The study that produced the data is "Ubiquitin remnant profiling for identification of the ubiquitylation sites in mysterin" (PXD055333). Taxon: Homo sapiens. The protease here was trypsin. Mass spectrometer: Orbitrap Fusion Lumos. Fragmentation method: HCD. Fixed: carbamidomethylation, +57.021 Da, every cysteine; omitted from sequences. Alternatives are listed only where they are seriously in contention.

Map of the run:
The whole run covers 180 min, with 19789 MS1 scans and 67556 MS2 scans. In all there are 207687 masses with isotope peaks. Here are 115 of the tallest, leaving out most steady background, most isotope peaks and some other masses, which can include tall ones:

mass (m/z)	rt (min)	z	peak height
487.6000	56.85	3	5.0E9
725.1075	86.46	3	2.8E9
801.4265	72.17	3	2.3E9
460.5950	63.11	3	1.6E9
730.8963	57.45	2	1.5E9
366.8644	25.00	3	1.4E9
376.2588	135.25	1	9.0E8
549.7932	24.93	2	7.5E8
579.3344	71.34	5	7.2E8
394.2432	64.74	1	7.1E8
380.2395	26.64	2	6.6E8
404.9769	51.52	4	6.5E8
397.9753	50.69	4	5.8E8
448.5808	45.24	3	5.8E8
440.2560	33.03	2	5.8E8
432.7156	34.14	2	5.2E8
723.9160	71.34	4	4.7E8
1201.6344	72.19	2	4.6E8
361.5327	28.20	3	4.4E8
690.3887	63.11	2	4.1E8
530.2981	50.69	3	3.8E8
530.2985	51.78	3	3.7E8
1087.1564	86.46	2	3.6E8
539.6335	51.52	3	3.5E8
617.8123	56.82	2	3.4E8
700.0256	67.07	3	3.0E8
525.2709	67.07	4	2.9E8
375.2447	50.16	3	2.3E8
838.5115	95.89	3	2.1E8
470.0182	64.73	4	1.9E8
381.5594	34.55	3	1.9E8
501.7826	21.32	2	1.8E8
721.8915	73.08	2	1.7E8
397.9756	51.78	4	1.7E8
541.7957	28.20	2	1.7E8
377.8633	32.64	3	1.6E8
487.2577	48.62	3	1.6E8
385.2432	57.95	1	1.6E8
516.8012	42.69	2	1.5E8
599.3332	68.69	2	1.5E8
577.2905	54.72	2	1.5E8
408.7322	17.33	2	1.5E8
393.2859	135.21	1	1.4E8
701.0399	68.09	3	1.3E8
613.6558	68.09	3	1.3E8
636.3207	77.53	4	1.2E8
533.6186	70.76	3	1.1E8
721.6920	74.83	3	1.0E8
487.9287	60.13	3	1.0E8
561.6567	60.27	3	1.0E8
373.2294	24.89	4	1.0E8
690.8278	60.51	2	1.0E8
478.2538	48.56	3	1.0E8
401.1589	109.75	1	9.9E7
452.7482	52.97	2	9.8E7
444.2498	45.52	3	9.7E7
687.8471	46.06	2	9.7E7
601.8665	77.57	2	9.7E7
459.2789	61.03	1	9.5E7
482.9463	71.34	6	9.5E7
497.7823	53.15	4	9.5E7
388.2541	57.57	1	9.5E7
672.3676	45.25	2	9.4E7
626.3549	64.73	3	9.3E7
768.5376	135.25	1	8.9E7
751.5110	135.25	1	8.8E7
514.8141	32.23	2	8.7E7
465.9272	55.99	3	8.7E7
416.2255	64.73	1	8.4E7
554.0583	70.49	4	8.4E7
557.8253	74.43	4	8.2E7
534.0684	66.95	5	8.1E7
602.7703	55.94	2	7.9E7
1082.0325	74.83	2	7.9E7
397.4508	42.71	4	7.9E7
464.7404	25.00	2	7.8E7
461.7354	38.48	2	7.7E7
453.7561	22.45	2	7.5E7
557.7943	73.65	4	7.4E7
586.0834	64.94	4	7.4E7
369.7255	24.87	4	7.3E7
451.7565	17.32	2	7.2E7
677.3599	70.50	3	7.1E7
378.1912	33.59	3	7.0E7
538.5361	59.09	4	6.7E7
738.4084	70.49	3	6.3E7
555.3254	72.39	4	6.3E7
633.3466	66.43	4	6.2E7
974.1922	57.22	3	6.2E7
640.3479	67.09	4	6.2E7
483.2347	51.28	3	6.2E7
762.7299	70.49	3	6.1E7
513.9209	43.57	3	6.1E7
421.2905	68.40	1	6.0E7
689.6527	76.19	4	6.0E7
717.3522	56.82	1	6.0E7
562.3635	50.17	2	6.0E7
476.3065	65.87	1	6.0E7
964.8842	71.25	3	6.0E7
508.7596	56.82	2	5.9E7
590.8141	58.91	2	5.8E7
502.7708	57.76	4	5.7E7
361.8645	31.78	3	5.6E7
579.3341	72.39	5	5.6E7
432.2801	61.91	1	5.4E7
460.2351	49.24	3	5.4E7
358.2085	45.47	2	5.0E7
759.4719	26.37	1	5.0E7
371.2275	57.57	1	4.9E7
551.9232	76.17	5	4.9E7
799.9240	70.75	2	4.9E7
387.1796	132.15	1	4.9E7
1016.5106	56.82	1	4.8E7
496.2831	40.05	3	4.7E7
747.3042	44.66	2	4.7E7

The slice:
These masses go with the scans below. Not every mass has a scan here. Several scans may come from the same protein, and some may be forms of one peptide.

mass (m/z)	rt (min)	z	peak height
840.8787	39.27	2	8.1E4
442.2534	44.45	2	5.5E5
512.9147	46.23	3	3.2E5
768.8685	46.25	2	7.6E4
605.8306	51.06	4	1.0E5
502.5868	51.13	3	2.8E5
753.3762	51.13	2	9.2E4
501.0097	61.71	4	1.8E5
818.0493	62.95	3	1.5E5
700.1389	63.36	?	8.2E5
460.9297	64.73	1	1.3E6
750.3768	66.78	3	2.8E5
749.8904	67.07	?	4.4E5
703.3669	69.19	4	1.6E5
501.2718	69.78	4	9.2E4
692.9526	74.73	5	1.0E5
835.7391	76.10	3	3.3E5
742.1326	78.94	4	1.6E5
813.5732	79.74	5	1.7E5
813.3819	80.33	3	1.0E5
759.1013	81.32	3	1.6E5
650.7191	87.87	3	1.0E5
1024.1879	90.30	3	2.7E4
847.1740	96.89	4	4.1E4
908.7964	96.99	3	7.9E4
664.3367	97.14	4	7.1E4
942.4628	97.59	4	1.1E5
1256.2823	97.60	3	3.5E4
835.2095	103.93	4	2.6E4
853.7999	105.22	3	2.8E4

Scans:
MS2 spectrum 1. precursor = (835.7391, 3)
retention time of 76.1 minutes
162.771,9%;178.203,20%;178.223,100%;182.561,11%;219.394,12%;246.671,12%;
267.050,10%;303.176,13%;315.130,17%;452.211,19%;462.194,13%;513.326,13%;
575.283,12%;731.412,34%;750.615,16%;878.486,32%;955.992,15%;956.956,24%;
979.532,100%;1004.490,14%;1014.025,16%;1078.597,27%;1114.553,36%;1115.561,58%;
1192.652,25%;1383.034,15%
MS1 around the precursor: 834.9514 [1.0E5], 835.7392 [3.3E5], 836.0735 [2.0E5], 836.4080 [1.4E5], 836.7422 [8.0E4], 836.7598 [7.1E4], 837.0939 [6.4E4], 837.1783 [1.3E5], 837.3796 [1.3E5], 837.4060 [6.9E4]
Assignment: SSGTFLSGLSDCTNVTFSK[GG]VQR
Conf.: 90%
Source protein: RRP12-like protein (RRP12, Q5JTH9)
Fragment assignments:
303.18: y2
315.13: b4-H2O
462.19: b5-H2O
575.28: b6-H2O
731.41: y5
878.49: y6
956.96: y16²⁺
979.53: y7
1004.49: y17-H2O²⁺
1078.60: y8
1192.65: y9

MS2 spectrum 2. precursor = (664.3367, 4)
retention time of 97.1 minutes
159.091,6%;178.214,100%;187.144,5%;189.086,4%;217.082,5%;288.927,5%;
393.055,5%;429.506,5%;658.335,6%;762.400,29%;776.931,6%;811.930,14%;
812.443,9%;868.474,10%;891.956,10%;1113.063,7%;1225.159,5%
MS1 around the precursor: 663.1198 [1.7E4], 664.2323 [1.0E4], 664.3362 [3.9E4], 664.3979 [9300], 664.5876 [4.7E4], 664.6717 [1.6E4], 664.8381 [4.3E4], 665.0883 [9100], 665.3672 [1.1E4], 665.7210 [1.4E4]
Assignment: SETITEEELVGLMNKFVEDTK[GG]K
Conf.: 40%
Other possibilities: SETITEEELVGLMNK[GG]FVEDTKK (confidence 15%)
The peaks do not settle the modification site.
Source protein: Carbonyl reductase [NADPH] 1 (CBR1, P16152), if the peptide is right
Fragment assignments, assuming the first:
189.09: a2
217.08: b2
762.40: y12²⁺
811.93: y13²⁺
868.47: y14²⁺

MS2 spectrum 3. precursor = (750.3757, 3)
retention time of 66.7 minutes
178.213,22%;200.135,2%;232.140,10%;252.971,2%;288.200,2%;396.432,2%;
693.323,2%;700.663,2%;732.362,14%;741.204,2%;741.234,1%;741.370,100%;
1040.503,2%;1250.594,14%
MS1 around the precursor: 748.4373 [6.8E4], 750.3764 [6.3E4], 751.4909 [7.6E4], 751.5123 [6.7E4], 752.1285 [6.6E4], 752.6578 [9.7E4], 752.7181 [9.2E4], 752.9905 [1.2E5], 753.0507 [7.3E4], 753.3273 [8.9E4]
Assignment: IQYTVYDRAENKGTCKFR
Conf.: 60%
Source protein: Sushi repeat-containing protein SRPX (SRPX, P78539), if the peptide is right
Fragment assignments:
732.36: b12-H2O²⁺
741.37: b12²⁺

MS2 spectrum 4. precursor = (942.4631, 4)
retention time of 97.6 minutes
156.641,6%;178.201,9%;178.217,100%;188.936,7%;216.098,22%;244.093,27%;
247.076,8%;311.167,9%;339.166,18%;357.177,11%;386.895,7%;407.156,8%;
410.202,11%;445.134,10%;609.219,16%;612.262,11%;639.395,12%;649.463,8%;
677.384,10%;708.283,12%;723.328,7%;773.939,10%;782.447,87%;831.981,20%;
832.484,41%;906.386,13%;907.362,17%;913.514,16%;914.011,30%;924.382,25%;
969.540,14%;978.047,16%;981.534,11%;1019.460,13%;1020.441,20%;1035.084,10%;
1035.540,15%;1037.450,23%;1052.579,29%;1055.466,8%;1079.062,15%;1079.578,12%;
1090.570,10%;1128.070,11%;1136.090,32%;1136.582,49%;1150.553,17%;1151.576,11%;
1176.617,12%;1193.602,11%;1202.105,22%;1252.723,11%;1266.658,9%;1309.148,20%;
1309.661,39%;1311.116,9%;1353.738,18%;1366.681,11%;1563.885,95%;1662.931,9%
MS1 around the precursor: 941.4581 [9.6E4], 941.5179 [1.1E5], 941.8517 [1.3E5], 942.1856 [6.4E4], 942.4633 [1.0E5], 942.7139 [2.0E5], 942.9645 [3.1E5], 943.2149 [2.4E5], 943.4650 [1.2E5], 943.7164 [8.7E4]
Assignment: ENLASDMYLISQMDSDQYVPITTVANLDHIK[GG]K
Conf.: 90%
Source protein: La-related protein 4B (LARP4B, Q92615)
Fragment assignments:
216.10: a2
244.09: b2
247.08: internal-DM
339.17: b3-H2O
357.18: b3
407.16: internal-DQY
410.20: b4-H2O
612.26: b6-H2O
639.40: y4
677.38: y11²⁺
773.94: y13-NH3²⁺
782.45: y13²⁺
831.98: y14²⁺
907.36: b8-NH3
913.51: y15²⁺
914.01: y15²⁺ M+1
924.38: b8
981.53: y7
1019.46: b9-H2O
1020.44: b9-NH3
1035.54: y8-NH3
1037.45: b9
1052.58: y8
1136.09: y19²⁺
1136.58: y19²⁺ M+1
1150.55: b10
1252.72: y10
1309.15: y22²⁺
1309.66: y22²⁺ M+1
1353.74: y11
1563.89: y13
1662.93: y14

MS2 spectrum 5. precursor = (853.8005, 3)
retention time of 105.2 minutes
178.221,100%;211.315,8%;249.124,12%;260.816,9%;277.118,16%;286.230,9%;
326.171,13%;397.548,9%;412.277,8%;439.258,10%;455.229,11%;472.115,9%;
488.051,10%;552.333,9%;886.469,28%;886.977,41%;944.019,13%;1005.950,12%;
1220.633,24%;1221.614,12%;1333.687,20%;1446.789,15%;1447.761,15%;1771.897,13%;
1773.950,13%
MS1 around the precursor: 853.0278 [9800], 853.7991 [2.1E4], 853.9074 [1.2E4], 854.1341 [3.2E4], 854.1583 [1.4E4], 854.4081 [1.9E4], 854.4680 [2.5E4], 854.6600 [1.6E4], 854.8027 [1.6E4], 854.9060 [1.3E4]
Assignment: EFITALIPEVILCTK[GG]EVSVGAR
Conf.: 60%
Source protein: RRP12-like protein (RRP12, Q5JTH9), if the peptide is right
Fragment assignments:
249.12: a2
277.12: b2
326.17: internal-PEV
439.26: internal-IPEV
886.47: y15²⁺
886.98: y15²⁺ M+1
1333.69: y11
1446.79: y12

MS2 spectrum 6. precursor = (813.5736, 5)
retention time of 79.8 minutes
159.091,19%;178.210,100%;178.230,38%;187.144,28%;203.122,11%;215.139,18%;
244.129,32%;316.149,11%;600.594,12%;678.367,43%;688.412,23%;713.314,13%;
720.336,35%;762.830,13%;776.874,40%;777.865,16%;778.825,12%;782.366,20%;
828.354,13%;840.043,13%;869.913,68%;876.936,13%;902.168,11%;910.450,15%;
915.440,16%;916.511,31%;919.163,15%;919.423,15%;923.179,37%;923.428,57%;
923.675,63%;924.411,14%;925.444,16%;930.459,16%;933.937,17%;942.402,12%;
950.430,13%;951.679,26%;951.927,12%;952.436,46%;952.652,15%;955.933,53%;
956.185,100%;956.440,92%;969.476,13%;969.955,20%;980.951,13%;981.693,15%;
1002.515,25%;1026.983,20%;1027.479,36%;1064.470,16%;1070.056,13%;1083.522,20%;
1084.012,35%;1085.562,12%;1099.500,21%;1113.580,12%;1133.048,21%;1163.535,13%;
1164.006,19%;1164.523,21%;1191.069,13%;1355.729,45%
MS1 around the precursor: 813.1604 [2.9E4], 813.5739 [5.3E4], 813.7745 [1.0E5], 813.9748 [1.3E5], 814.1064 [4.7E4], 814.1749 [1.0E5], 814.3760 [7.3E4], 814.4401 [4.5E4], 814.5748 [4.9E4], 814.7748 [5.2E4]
Assignment: SGVMSEK[GG]DHMVTMHDVLDAQWLYDNHKDESYLR
Conf.: 90%
Source protein: H/ACA ribonucleoprotein complex subunit DKC1 (DKC1, O60832)
Fragment assignments:
159.09: W immonium
244.13: b3
600.59: b15³⁺
720.34: y11²⁺
776.87: y12²⁺
782.37: y6
869.91: y13²⁺
910.45: y7
925.44: y14-NH3²⁺
933.94: y14²⁺
969.48: y15²⁺
1026.98: y16²⁺
1027.48: y16²⁺ M+1
1083.52: y17²⁺
1099.50: b19²⁺
1133.05: y18²⁺
1163.54: b20²⁺

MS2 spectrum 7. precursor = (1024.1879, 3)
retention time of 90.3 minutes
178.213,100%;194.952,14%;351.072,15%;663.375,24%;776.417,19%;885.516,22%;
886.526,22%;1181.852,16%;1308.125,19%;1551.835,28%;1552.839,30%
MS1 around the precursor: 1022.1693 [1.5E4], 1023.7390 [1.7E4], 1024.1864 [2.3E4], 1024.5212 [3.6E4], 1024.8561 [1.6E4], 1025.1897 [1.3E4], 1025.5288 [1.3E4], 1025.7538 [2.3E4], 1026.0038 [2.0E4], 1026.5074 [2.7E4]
Assignment: ETEDVNLAYEILEPEPTEIPALK[GG]QSK
Conf.: 40%
Other possibilities: ETEDVNLAYEILEPEPTEIPALKQSK[GG] (confidence 20%)
The peaks do not settle the modification site.
Source protein: General transcription factor IIE subunit 1 (GTF2E1, P29083), if the peptide is right
Fragment assignments, assuming the first:
663.38: y11²⁺
776.42: y13²⁺
885.52: y7
886.53: y7 M+1
1551.84: y13
1552.84: y13 M+1

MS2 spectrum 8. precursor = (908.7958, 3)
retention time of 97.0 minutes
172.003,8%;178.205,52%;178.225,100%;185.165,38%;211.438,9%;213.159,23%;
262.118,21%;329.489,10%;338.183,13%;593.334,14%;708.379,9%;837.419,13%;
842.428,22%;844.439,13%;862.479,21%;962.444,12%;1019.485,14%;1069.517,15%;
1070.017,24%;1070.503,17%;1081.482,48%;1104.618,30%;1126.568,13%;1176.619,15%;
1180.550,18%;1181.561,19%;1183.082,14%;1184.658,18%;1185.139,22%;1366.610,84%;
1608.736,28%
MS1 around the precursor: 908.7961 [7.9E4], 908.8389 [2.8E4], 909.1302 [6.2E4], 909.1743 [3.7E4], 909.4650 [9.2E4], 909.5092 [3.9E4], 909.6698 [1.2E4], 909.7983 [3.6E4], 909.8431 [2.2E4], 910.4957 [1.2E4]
Assignment: VLFNITLDSIK[GG]GEVDEEDAALYR
Conf.: 99%
Source protein: Chaperone Ric-8A (RIC8A, Q9NPQ8)
Fragment assignments:
185.17: a2
213.16: b2
262.12: internal-FN
338.18: y2
593.33: y5
708.38: y6
837.42: y7
962.44: y16²⁺
1069.52: y18²⁺
1070.02: y18²⁺ M+1
1081.48: y9
1180.55: y10
1181.56: y10 M+1
1183.08: y20²⁺
1366.61: y12
1608.74: y13

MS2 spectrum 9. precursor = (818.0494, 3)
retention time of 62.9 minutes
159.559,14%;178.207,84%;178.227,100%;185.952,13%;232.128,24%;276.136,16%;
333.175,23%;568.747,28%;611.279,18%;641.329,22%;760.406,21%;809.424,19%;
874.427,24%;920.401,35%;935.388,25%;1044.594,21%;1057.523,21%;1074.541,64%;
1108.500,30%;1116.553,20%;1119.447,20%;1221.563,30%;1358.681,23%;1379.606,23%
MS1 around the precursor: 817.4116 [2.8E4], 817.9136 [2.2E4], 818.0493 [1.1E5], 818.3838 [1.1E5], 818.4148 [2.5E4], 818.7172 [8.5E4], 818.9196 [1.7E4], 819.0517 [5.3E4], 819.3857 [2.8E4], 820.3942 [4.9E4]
Assignment: SGKDGVMEMNSIEPAK[GG]ETTTNV
Conf.: 60%
Source protein: Solute carrier family 2, facilitated glucose transporter member 3 (SLC2A3, P11169), if the peptide is right
Fragment assignments:
232.13: y2
333.18: y3
568.75: b11²⁺
935.39: b9
1057.52: y9-NH3
1074.54: y9
1119.45: b11-NH3

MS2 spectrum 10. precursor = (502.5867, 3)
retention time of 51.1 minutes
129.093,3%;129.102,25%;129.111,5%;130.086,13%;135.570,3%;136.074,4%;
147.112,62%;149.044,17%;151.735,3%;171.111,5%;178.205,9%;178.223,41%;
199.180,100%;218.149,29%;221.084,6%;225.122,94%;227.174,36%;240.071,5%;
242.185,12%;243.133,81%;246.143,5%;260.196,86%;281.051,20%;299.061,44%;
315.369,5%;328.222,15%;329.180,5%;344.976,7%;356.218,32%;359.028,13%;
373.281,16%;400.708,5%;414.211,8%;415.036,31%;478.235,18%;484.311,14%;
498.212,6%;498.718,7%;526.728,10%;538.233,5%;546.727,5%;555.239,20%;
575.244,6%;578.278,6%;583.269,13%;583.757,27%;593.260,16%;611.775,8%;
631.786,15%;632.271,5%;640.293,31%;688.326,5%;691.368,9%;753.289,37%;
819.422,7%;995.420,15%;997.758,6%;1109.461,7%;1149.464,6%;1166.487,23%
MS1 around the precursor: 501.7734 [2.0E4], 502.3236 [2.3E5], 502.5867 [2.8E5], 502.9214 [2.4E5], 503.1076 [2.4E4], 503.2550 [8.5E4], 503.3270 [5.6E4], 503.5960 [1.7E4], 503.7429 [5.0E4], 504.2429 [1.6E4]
Assignment: LLLGNK[GG]CDMEAK
Conf.: 99%
Source protein: Ras-related protein Rab-13 (RAB13, P51153)
Fragment assignments:
129.10: y1-H2O
130.09: y1-NH3
147.11: y1
171.11: internal-LG
199.18: a2
218.15: y2
227.17: b2
329.18: y3-H2O
414.21: internal-GNK[GG]
478.24: y4
498.21: y7²⁺
498.72: y7²⁺ M+1
546.73: y8-NH3²⁺
555.24: y8²⁺
575.24: y5-H2O
583.76: y9²⁺
593.26: y5
631.79: y10-NH3²⁺
640.29: y10²⁺
688.33: y11-NH3²⁺
753.29: y6
995.42: y7
1109.46: y8
1149.46: y9-NH3
1166.49: y9

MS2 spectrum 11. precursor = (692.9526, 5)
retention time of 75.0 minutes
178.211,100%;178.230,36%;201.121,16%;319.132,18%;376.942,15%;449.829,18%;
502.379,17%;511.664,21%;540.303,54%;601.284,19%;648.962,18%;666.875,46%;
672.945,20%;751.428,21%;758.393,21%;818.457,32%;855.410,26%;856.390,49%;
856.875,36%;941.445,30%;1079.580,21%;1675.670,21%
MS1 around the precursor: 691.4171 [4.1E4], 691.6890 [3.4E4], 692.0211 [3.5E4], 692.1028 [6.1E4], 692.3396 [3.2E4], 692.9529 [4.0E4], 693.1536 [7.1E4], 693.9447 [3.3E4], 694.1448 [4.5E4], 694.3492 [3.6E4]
Assignment: GPHFNPSAIHNFYDNIGFVGPVPPK[GG]PKDQR as its M+1 isotope
Conf.: 40%
Other possibilities: GPHFNPSAIHNFYDNIGFVGPVPPKPK[GG]DQR as its M+1 isotope (confidence 20%)
The peaks do not settle the modification site.
Source protein: TGF-beta-activated kinase 1 and MAP3K7-binding protein 2 (TAB2, Q9NYJ8), if the peptide is right
Fragment assignments, assuming the first:
540.30: y8²⁺
666.88: y11²⁺
818.46: y14²⁺
856.39: b15²⁺
941.45: b17²⁺

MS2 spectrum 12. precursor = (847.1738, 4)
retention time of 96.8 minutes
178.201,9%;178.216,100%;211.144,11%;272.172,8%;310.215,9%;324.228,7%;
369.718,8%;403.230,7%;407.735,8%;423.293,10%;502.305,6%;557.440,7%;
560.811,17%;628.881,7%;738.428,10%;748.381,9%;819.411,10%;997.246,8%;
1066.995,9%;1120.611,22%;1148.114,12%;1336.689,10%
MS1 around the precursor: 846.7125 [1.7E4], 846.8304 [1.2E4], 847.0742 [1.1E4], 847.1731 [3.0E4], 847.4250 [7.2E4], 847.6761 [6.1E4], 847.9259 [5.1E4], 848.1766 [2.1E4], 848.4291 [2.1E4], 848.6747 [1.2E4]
Assignment: LPLVVEDFVK[GG]DSGACFSASEPDAVHVVLDR
Conf.: 90%
Source protein: Glutamine amidotransferase-like class 1 domain-containing protein 1 (GATD1, Q8NB37)
Fragment assignments:
211.14: b2
310.22: internal-PLV
324.23: b3
369.72: y6²⁺
403.23: y3
423.29: b4
502.31: y4
560.81: y10²⁺
738.43: y6
1120.61: y10
1336.69: y12

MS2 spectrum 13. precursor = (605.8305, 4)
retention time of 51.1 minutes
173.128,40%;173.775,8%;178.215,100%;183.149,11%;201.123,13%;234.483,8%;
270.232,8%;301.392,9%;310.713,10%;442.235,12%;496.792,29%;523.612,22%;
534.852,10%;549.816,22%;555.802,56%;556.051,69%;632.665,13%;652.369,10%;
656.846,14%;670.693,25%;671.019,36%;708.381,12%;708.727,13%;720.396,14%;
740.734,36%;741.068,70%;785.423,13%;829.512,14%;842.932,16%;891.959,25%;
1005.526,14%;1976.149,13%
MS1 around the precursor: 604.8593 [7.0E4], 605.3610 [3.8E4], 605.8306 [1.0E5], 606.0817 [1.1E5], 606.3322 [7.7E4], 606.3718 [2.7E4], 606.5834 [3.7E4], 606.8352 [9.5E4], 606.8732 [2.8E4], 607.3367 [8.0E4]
Assignment: SLPLVQVDEK[GG]GEKVRPNQNR
Conf.: 70%
Other possibilities: SLPLVQVDEKGEK[GG]VRPNQNR (confidence 20%)
The peaks do not settle the modification site.
Source protein: La-related protein 4B (LARP4B, Q92615)
Fragment assignments, assuming the first:
173.13: a2
201.12: b2
523.61: y12³⁺
555.80: y18⁴⁺
556.05: y18⁴⁺ M+1
652.37: internal-PLVQVD
670.69: y16³⁺
708.38: y17³⁺
720.40: y11²⁺
740.73: y18³⁺
741.07: y18³⁺ M+1
891.96: y14²⁺
1005.53: y16²⁺

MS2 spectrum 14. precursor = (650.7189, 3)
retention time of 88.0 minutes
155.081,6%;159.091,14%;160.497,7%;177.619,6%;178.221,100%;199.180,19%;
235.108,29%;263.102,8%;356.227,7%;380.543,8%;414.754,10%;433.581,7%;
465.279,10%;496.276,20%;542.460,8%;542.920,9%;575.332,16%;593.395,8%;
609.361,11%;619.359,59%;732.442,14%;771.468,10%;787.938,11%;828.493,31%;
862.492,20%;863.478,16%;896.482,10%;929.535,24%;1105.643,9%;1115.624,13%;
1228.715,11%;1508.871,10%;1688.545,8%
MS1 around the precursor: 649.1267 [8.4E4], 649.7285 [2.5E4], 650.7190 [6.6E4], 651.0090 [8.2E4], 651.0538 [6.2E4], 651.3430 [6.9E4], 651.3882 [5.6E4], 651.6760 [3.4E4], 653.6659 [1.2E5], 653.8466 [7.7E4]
Assignment: LLPGIEVLWTGPK[GG]VVSK
Conf.: 50%
Other possibilities: LLPGIEVLWTGPKVVSK[GG] (confidence 40%)
The peaks do not settle the modification site.
Source protein: Protein O-GlcNAcase (OGA, O60502)
Fragment assignments, assuming the first:
159.09: W immonium
199.18: a2
414.75: y7²⁺
465.28: y8²⁺
496.28: internal-PGIEV
575.33: y15³⁺
609.36: internal-PGIEVL
771.47: y6
828.49: y7
862.49: y15²⁺
929.54: y8
1115.62: y9
1228.72: y10

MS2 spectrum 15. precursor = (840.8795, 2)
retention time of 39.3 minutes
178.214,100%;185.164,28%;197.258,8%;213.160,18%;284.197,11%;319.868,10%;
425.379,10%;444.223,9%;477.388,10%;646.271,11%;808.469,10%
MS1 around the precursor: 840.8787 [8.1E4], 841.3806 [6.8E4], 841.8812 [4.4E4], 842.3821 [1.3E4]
Assignment: IVACDGK[GG]NTGSNTTE
Conf.: 60%
Source protein: Transcription initiation factor IIA subunit 2 (GTF2A2, P52657), if the peptide is right
Fragment assignments:
185.16: a2
213.16: b2
284.20: b3
444.22: b4

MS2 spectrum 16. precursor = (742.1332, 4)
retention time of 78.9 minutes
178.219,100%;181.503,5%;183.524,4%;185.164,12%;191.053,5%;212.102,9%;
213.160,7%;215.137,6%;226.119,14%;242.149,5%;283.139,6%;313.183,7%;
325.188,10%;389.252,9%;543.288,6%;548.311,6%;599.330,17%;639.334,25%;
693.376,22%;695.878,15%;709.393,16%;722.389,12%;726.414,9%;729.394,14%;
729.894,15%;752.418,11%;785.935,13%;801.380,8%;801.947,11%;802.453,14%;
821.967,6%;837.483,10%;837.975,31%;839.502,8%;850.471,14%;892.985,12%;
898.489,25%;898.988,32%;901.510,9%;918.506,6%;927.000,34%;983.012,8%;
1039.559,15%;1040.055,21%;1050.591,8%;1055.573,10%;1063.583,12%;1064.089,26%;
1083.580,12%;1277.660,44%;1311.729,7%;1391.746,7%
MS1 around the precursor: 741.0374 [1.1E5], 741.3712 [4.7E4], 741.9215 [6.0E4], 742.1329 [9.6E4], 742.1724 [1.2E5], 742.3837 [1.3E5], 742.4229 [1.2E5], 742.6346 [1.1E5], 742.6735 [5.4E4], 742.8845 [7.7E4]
Assignment: VLEEVCASPQGPGALFVQSHLEDLKK[GG]
Conf.: 45%
Other possibilities: VLEEVCASPQGPGALFVQSHLEDLK[GG]K (confidence 45%)
The peaks do not settle the modification site.
Source protein: RRP12-like protein (RRP12, Q5JTH9)
Fragment assignments, assuming the first:
185.16: a2
212.10: internal-GPG
213.16: b2
226.12: internal-PGA
242.15: internal-GAL
283.14: internal-PQG
389.25: y2
599.33: y15³⁺
693.38: y18³⁺
722.39: y19³⁺
729.39: y11²⁺
729.89: y11²⁺ M+1
785.94: y12²⁺
801.38: b7
898.49: y15²⁺
898.99: y15²⁺ M+1
927.00: y16²⁺
1039.56: y18²⁺
1040.06: y18²⁺ M+1
1083.58: y8

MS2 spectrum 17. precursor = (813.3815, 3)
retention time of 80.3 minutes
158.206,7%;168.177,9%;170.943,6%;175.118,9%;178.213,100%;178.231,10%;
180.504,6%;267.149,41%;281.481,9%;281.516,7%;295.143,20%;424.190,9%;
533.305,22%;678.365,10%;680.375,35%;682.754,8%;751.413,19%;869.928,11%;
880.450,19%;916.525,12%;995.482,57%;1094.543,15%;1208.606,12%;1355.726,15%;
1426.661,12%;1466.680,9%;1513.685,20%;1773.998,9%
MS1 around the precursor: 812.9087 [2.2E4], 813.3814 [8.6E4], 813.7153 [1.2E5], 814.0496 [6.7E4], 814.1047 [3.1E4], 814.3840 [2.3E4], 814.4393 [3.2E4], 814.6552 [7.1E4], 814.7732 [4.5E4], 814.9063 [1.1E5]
Assignment: FFETSAK[GG]SSMNVDEAFSSLAR
Conf.: 99%
Source protein: Ras-related protein Rab-13 (RAB13, P51153)
Fragment assignments:
175.12: y1
267.15: a2
295.14: b2
424.19: b3
533.31: y5
680.38: y6
751.41: y7
880.45: y8
995.48: y9
1094.54: y10
1208.61: y11
1426.66: y13
1513.69: y14

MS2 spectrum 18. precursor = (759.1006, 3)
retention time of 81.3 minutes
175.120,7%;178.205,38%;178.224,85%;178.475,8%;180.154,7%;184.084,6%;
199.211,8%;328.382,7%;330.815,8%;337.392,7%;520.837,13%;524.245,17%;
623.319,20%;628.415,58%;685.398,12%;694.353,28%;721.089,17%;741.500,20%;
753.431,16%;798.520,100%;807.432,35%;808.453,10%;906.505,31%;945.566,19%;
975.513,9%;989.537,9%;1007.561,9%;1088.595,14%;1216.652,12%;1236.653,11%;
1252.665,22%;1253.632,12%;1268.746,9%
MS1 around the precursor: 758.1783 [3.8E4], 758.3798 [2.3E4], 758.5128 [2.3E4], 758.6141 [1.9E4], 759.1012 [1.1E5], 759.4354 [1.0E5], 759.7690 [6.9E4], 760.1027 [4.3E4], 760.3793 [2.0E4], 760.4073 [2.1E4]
Assignment: [Acetyl]-SSGIHVALVTGGNK[GG]GIGLAIVR
Conf.: 99%
Source protein: Carbonyl reductase [NADPH] 1 (CBR1, P16152)
Fragment assignments:
175.12: y1
520.84: y9²⁺
524.25: b5
623.32: b6
628.42: y6
685.40: y13²⁺
694.35: b7
741.50: y7
753.43: prec-NH3³⁺
798.52: y8
807.43: b8
906.51: b9
989.54: b10-H2O
1007.56: b10
1268.75: y12

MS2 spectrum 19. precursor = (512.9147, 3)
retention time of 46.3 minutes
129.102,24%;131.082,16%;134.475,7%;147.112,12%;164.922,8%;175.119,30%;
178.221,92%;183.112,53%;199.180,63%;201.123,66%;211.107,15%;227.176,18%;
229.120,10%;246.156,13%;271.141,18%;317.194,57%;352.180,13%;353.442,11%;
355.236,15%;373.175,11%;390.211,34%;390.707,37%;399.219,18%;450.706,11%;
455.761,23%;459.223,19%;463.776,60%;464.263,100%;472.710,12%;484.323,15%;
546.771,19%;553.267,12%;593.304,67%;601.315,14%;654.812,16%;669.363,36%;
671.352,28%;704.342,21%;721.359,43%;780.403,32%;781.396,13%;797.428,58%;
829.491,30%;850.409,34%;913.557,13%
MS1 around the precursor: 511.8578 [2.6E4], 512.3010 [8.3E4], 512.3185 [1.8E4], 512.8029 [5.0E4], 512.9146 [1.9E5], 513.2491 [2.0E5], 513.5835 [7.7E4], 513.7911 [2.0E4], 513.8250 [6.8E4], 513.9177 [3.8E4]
Assignment: EVTDK[GG]EQEFAAR
Conf.: 99%
Source protein: Band 4.1-like protein 3 (EPB41L3, Q9Y2J2)
Fragment assignments:
175.12: y1
201.12: a2
211.11: b2-H2O
229.12: b2
246.16: y2
317.19: y3
352.18: y6-H2O²⁺
459.22: internal-TDK[GG]
464.26: y4
546.77: y8²⁺
593.30: y5
654.81: y10²⁺
704.34: y11²⁺
721.36: y6
850.41: y7

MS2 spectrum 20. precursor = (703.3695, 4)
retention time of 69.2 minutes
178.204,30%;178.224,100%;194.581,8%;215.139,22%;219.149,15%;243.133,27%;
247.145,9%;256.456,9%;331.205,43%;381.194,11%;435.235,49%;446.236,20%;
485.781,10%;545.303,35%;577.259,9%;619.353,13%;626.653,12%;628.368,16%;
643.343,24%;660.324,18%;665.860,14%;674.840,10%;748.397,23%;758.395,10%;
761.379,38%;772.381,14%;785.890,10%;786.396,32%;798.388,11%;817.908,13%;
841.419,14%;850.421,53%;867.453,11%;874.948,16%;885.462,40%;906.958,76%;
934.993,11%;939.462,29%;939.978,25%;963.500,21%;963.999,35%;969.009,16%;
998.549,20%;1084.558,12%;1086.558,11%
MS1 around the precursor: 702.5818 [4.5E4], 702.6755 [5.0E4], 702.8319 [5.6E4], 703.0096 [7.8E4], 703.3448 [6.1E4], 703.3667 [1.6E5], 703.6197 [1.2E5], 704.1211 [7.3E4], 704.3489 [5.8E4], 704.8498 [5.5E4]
Assignment: LEELEWKLAEVGAIQTDLEENPRK
Conf.: 60%
Source protein: Phosducin-like protein 2 (PDCL2, Q8N4E4), if the peptide is right
Fragment assignments:
215.14: a2
243.13: b2
643.34: y5
772.38: y6
841.42: y15-NH3²⁺
867.45: y7-H2O
885.46: y7
963.50: b17²⁺
964.00: b17²⁺ M+1
1084.56: b19²⁺

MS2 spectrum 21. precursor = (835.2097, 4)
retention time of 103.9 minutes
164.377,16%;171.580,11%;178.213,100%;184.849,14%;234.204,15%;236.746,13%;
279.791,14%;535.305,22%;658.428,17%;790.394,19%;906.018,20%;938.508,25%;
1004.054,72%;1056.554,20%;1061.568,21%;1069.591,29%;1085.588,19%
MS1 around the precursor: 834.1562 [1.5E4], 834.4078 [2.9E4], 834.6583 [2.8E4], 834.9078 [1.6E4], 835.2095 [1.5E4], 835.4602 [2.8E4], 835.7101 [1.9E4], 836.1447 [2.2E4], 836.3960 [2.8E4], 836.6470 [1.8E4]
Assignment: VAALEASGTLAALYPVAFSSHLVPK[GG]LAEELR
Conf.: 60%
Source protein: MMS19 nucleotide excision repair protein homolog (MMS19, Q96T76), if the peptide is right
Fragment assignments:
535.31: y8²⁺
1004.05: y17²⁺
1069.59: y8
1085.59: b22²⁺

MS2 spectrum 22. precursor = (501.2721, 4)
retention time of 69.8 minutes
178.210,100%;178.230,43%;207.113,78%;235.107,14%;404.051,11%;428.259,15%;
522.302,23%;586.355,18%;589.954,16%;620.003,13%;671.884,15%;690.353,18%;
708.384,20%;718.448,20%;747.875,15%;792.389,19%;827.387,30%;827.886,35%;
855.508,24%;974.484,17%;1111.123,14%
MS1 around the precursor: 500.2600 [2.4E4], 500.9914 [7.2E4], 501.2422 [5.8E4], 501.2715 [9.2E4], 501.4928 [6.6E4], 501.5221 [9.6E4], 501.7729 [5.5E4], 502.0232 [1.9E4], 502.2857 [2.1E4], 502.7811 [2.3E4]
Assignment: SGGSK[GG]EATTTLHMLTLLK
Conf.: 60%
Source protein: RRP12-like protein (RRP12, Q5JTH9), if the peptide is right
Fragment assignments:
428.26: y7²⁺
620.00: y16³⁺
671.88: y12²⁺
718.45: y6
855.51: y7

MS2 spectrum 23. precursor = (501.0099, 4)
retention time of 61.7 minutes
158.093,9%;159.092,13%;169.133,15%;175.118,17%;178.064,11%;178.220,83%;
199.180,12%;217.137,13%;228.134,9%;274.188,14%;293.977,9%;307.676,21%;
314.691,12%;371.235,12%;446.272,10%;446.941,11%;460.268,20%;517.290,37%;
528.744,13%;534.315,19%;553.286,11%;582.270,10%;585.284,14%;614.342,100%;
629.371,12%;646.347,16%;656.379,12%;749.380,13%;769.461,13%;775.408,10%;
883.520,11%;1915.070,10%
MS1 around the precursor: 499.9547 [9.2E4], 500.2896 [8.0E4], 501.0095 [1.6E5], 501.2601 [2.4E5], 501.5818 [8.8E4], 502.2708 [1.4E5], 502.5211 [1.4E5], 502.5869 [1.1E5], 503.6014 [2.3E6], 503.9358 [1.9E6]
Assignment: KGDK[GG]ILLNACCPGWVR
Conf.: 65%
Other possibilities: K[GG]GDKILLNACCPGWVR (confidence 30%)
The peaks do not settle the modification site.
Source protein: Carbonyl reductase [NADPH] 1 (CBR1, P16152)
Fragment assignments, assuming the first:
158.09: y1-NH3
159.09: W immonium
175.12: y1
228.13: internal-LN
274.19: y2
307.68: y5²⁺
460.27: y3
517.29: y4
534.32: b9²⁺
614.34: y5
656.38: b5
769.46: b6

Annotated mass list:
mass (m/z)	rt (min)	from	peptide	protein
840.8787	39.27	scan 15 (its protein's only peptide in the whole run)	IVACDGK[GG]NTGSNTTE (uncertain)	GTF2A2, if the peptide is right (rests on one peptide)
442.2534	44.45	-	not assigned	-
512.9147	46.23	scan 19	EVTDK[GG]EQEFAAR	EPB41L3
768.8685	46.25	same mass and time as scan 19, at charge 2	EVTDK[GG]EQEFAAR	EPB41L3
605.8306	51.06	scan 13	SLPLVQVDEK[GG]GEKVRPNQNR (site uncertain)	LARP4B
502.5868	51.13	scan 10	LLLGNK[GG]CDMEAK	RAB13
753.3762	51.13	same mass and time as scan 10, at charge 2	LLLGNK[GG]CDMEAK	RAB13
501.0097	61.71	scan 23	KGDK[GG]ILLNACCPGWVR (site uncertain)	CBR1
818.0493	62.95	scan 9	SGKDGVMEMNSIEPAK[GG]ETTTNV (uncertain)	SLC2A3, if the peptide is right
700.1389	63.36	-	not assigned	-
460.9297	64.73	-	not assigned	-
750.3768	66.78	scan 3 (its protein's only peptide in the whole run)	IQYTVYDRAENKGTCKFR (uncertain)	SRPX, if the peptide is right (rests on one peptide)
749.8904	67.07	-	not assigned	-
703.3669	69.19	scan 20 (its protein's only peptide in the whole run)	LEELEWKLAEVGAIQTDLEENPRK (uncertain)	PDCL2, if the peptide is right (rests on one peptide)
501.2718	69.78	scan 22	SGGSK[GG]EATTTLHMLTLLK (uncertain)	RRP12, if the peptide is right
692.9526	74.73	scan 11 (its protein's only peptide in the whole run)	GPHFNPSAIHNFYDNIGFVGPVPPK[GG]PKDQR as its M+1 isotope (only a guess)	TAB2, if the peptide is right (rests on one peptide)
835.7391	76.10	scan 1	SSGTFLSGLSDCTNVTFSK[GG]VQR	RRP12
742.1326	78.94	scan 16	VLEEVCASPQGPGALFVQSHLEDLKK[GG] (site uncertain)	RRP12
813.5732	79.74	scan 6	SGVMSEK[GG]DHMVTMHDVLDAQWLYDNHKDESYLR	DKC1
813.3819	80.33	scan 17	FFETSAK[GG]SSMNVDEAFSSLAR	RAB13
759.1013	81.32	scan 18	[Acetyl]-SSGIHVALVTGGNK[GG]GIGLAIVR	CBR1
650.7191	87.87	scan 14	LLPGIEVLWTGPK[GG]VVSK (site uncertain)	OGA
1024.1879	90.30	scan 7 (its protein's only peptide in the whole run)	ETEDVNLAYEILEPEPTEIPALK[GG]QSK (only a guess)	GTF2E1, if the peptide is right (rests on one peptide)
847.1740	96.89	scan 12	LPLVVEDFVK[GG]DSGACFSASEPDAVHVVLDR	GATD1
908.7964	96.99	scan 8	VLFNITLDSIK[GG]GEVDEEDAALYR	RIC8A
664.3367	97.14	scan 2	SETITEEELVGLMNKFVEDTK[GG]K (only a guess)	CBR1, if the peptide is right
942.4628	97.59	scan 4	ENLASDMYLISQMDSDQYVPITTVANLDHIK[GG]K	LARP4B
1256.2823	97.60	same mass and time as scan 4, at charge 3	ENLASDMYLISQMDSDQYVPITTVANLDHIK[GG]K	LARP4B
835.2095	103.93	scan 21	VAALEASGTLAALYPVAFSSHLVPK[GG]LAEELR (uncertain)	MMS19, if the peptide is right
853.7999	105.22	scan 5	EFITALIPEVILCTK[GG]EVSVGAR (uncertain)	RRP12, if the peptide is right

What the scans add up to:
- Scans 1 and 16: 2 peptides of RRP12-like protein (RRP12, Q5JTH9). These scans cover residues 91-112 and 794-819 of its 1297 residues. Scans 5 and 22 may belong here too.
- Scans 4 and 13: 2 peptides of La-related protein 4B (LARP4B, Q92615). These scans cover residues 171-202 and 216-235 of its 738 residues.
- Scans 10 and 17: 2 peptides of Ras-related protein Rab-13 (RAB13, P51153). These scans cover residues 117-128 and 147-167 of its 203 residues.
- Scans 18 and 23: 2 peptides of Carbonyl reductase [NADPH] 1 (CBR1, P16152). These scans cover residues 2-23 and 217-232 of its 277 residues. Scan 2 may belong here too.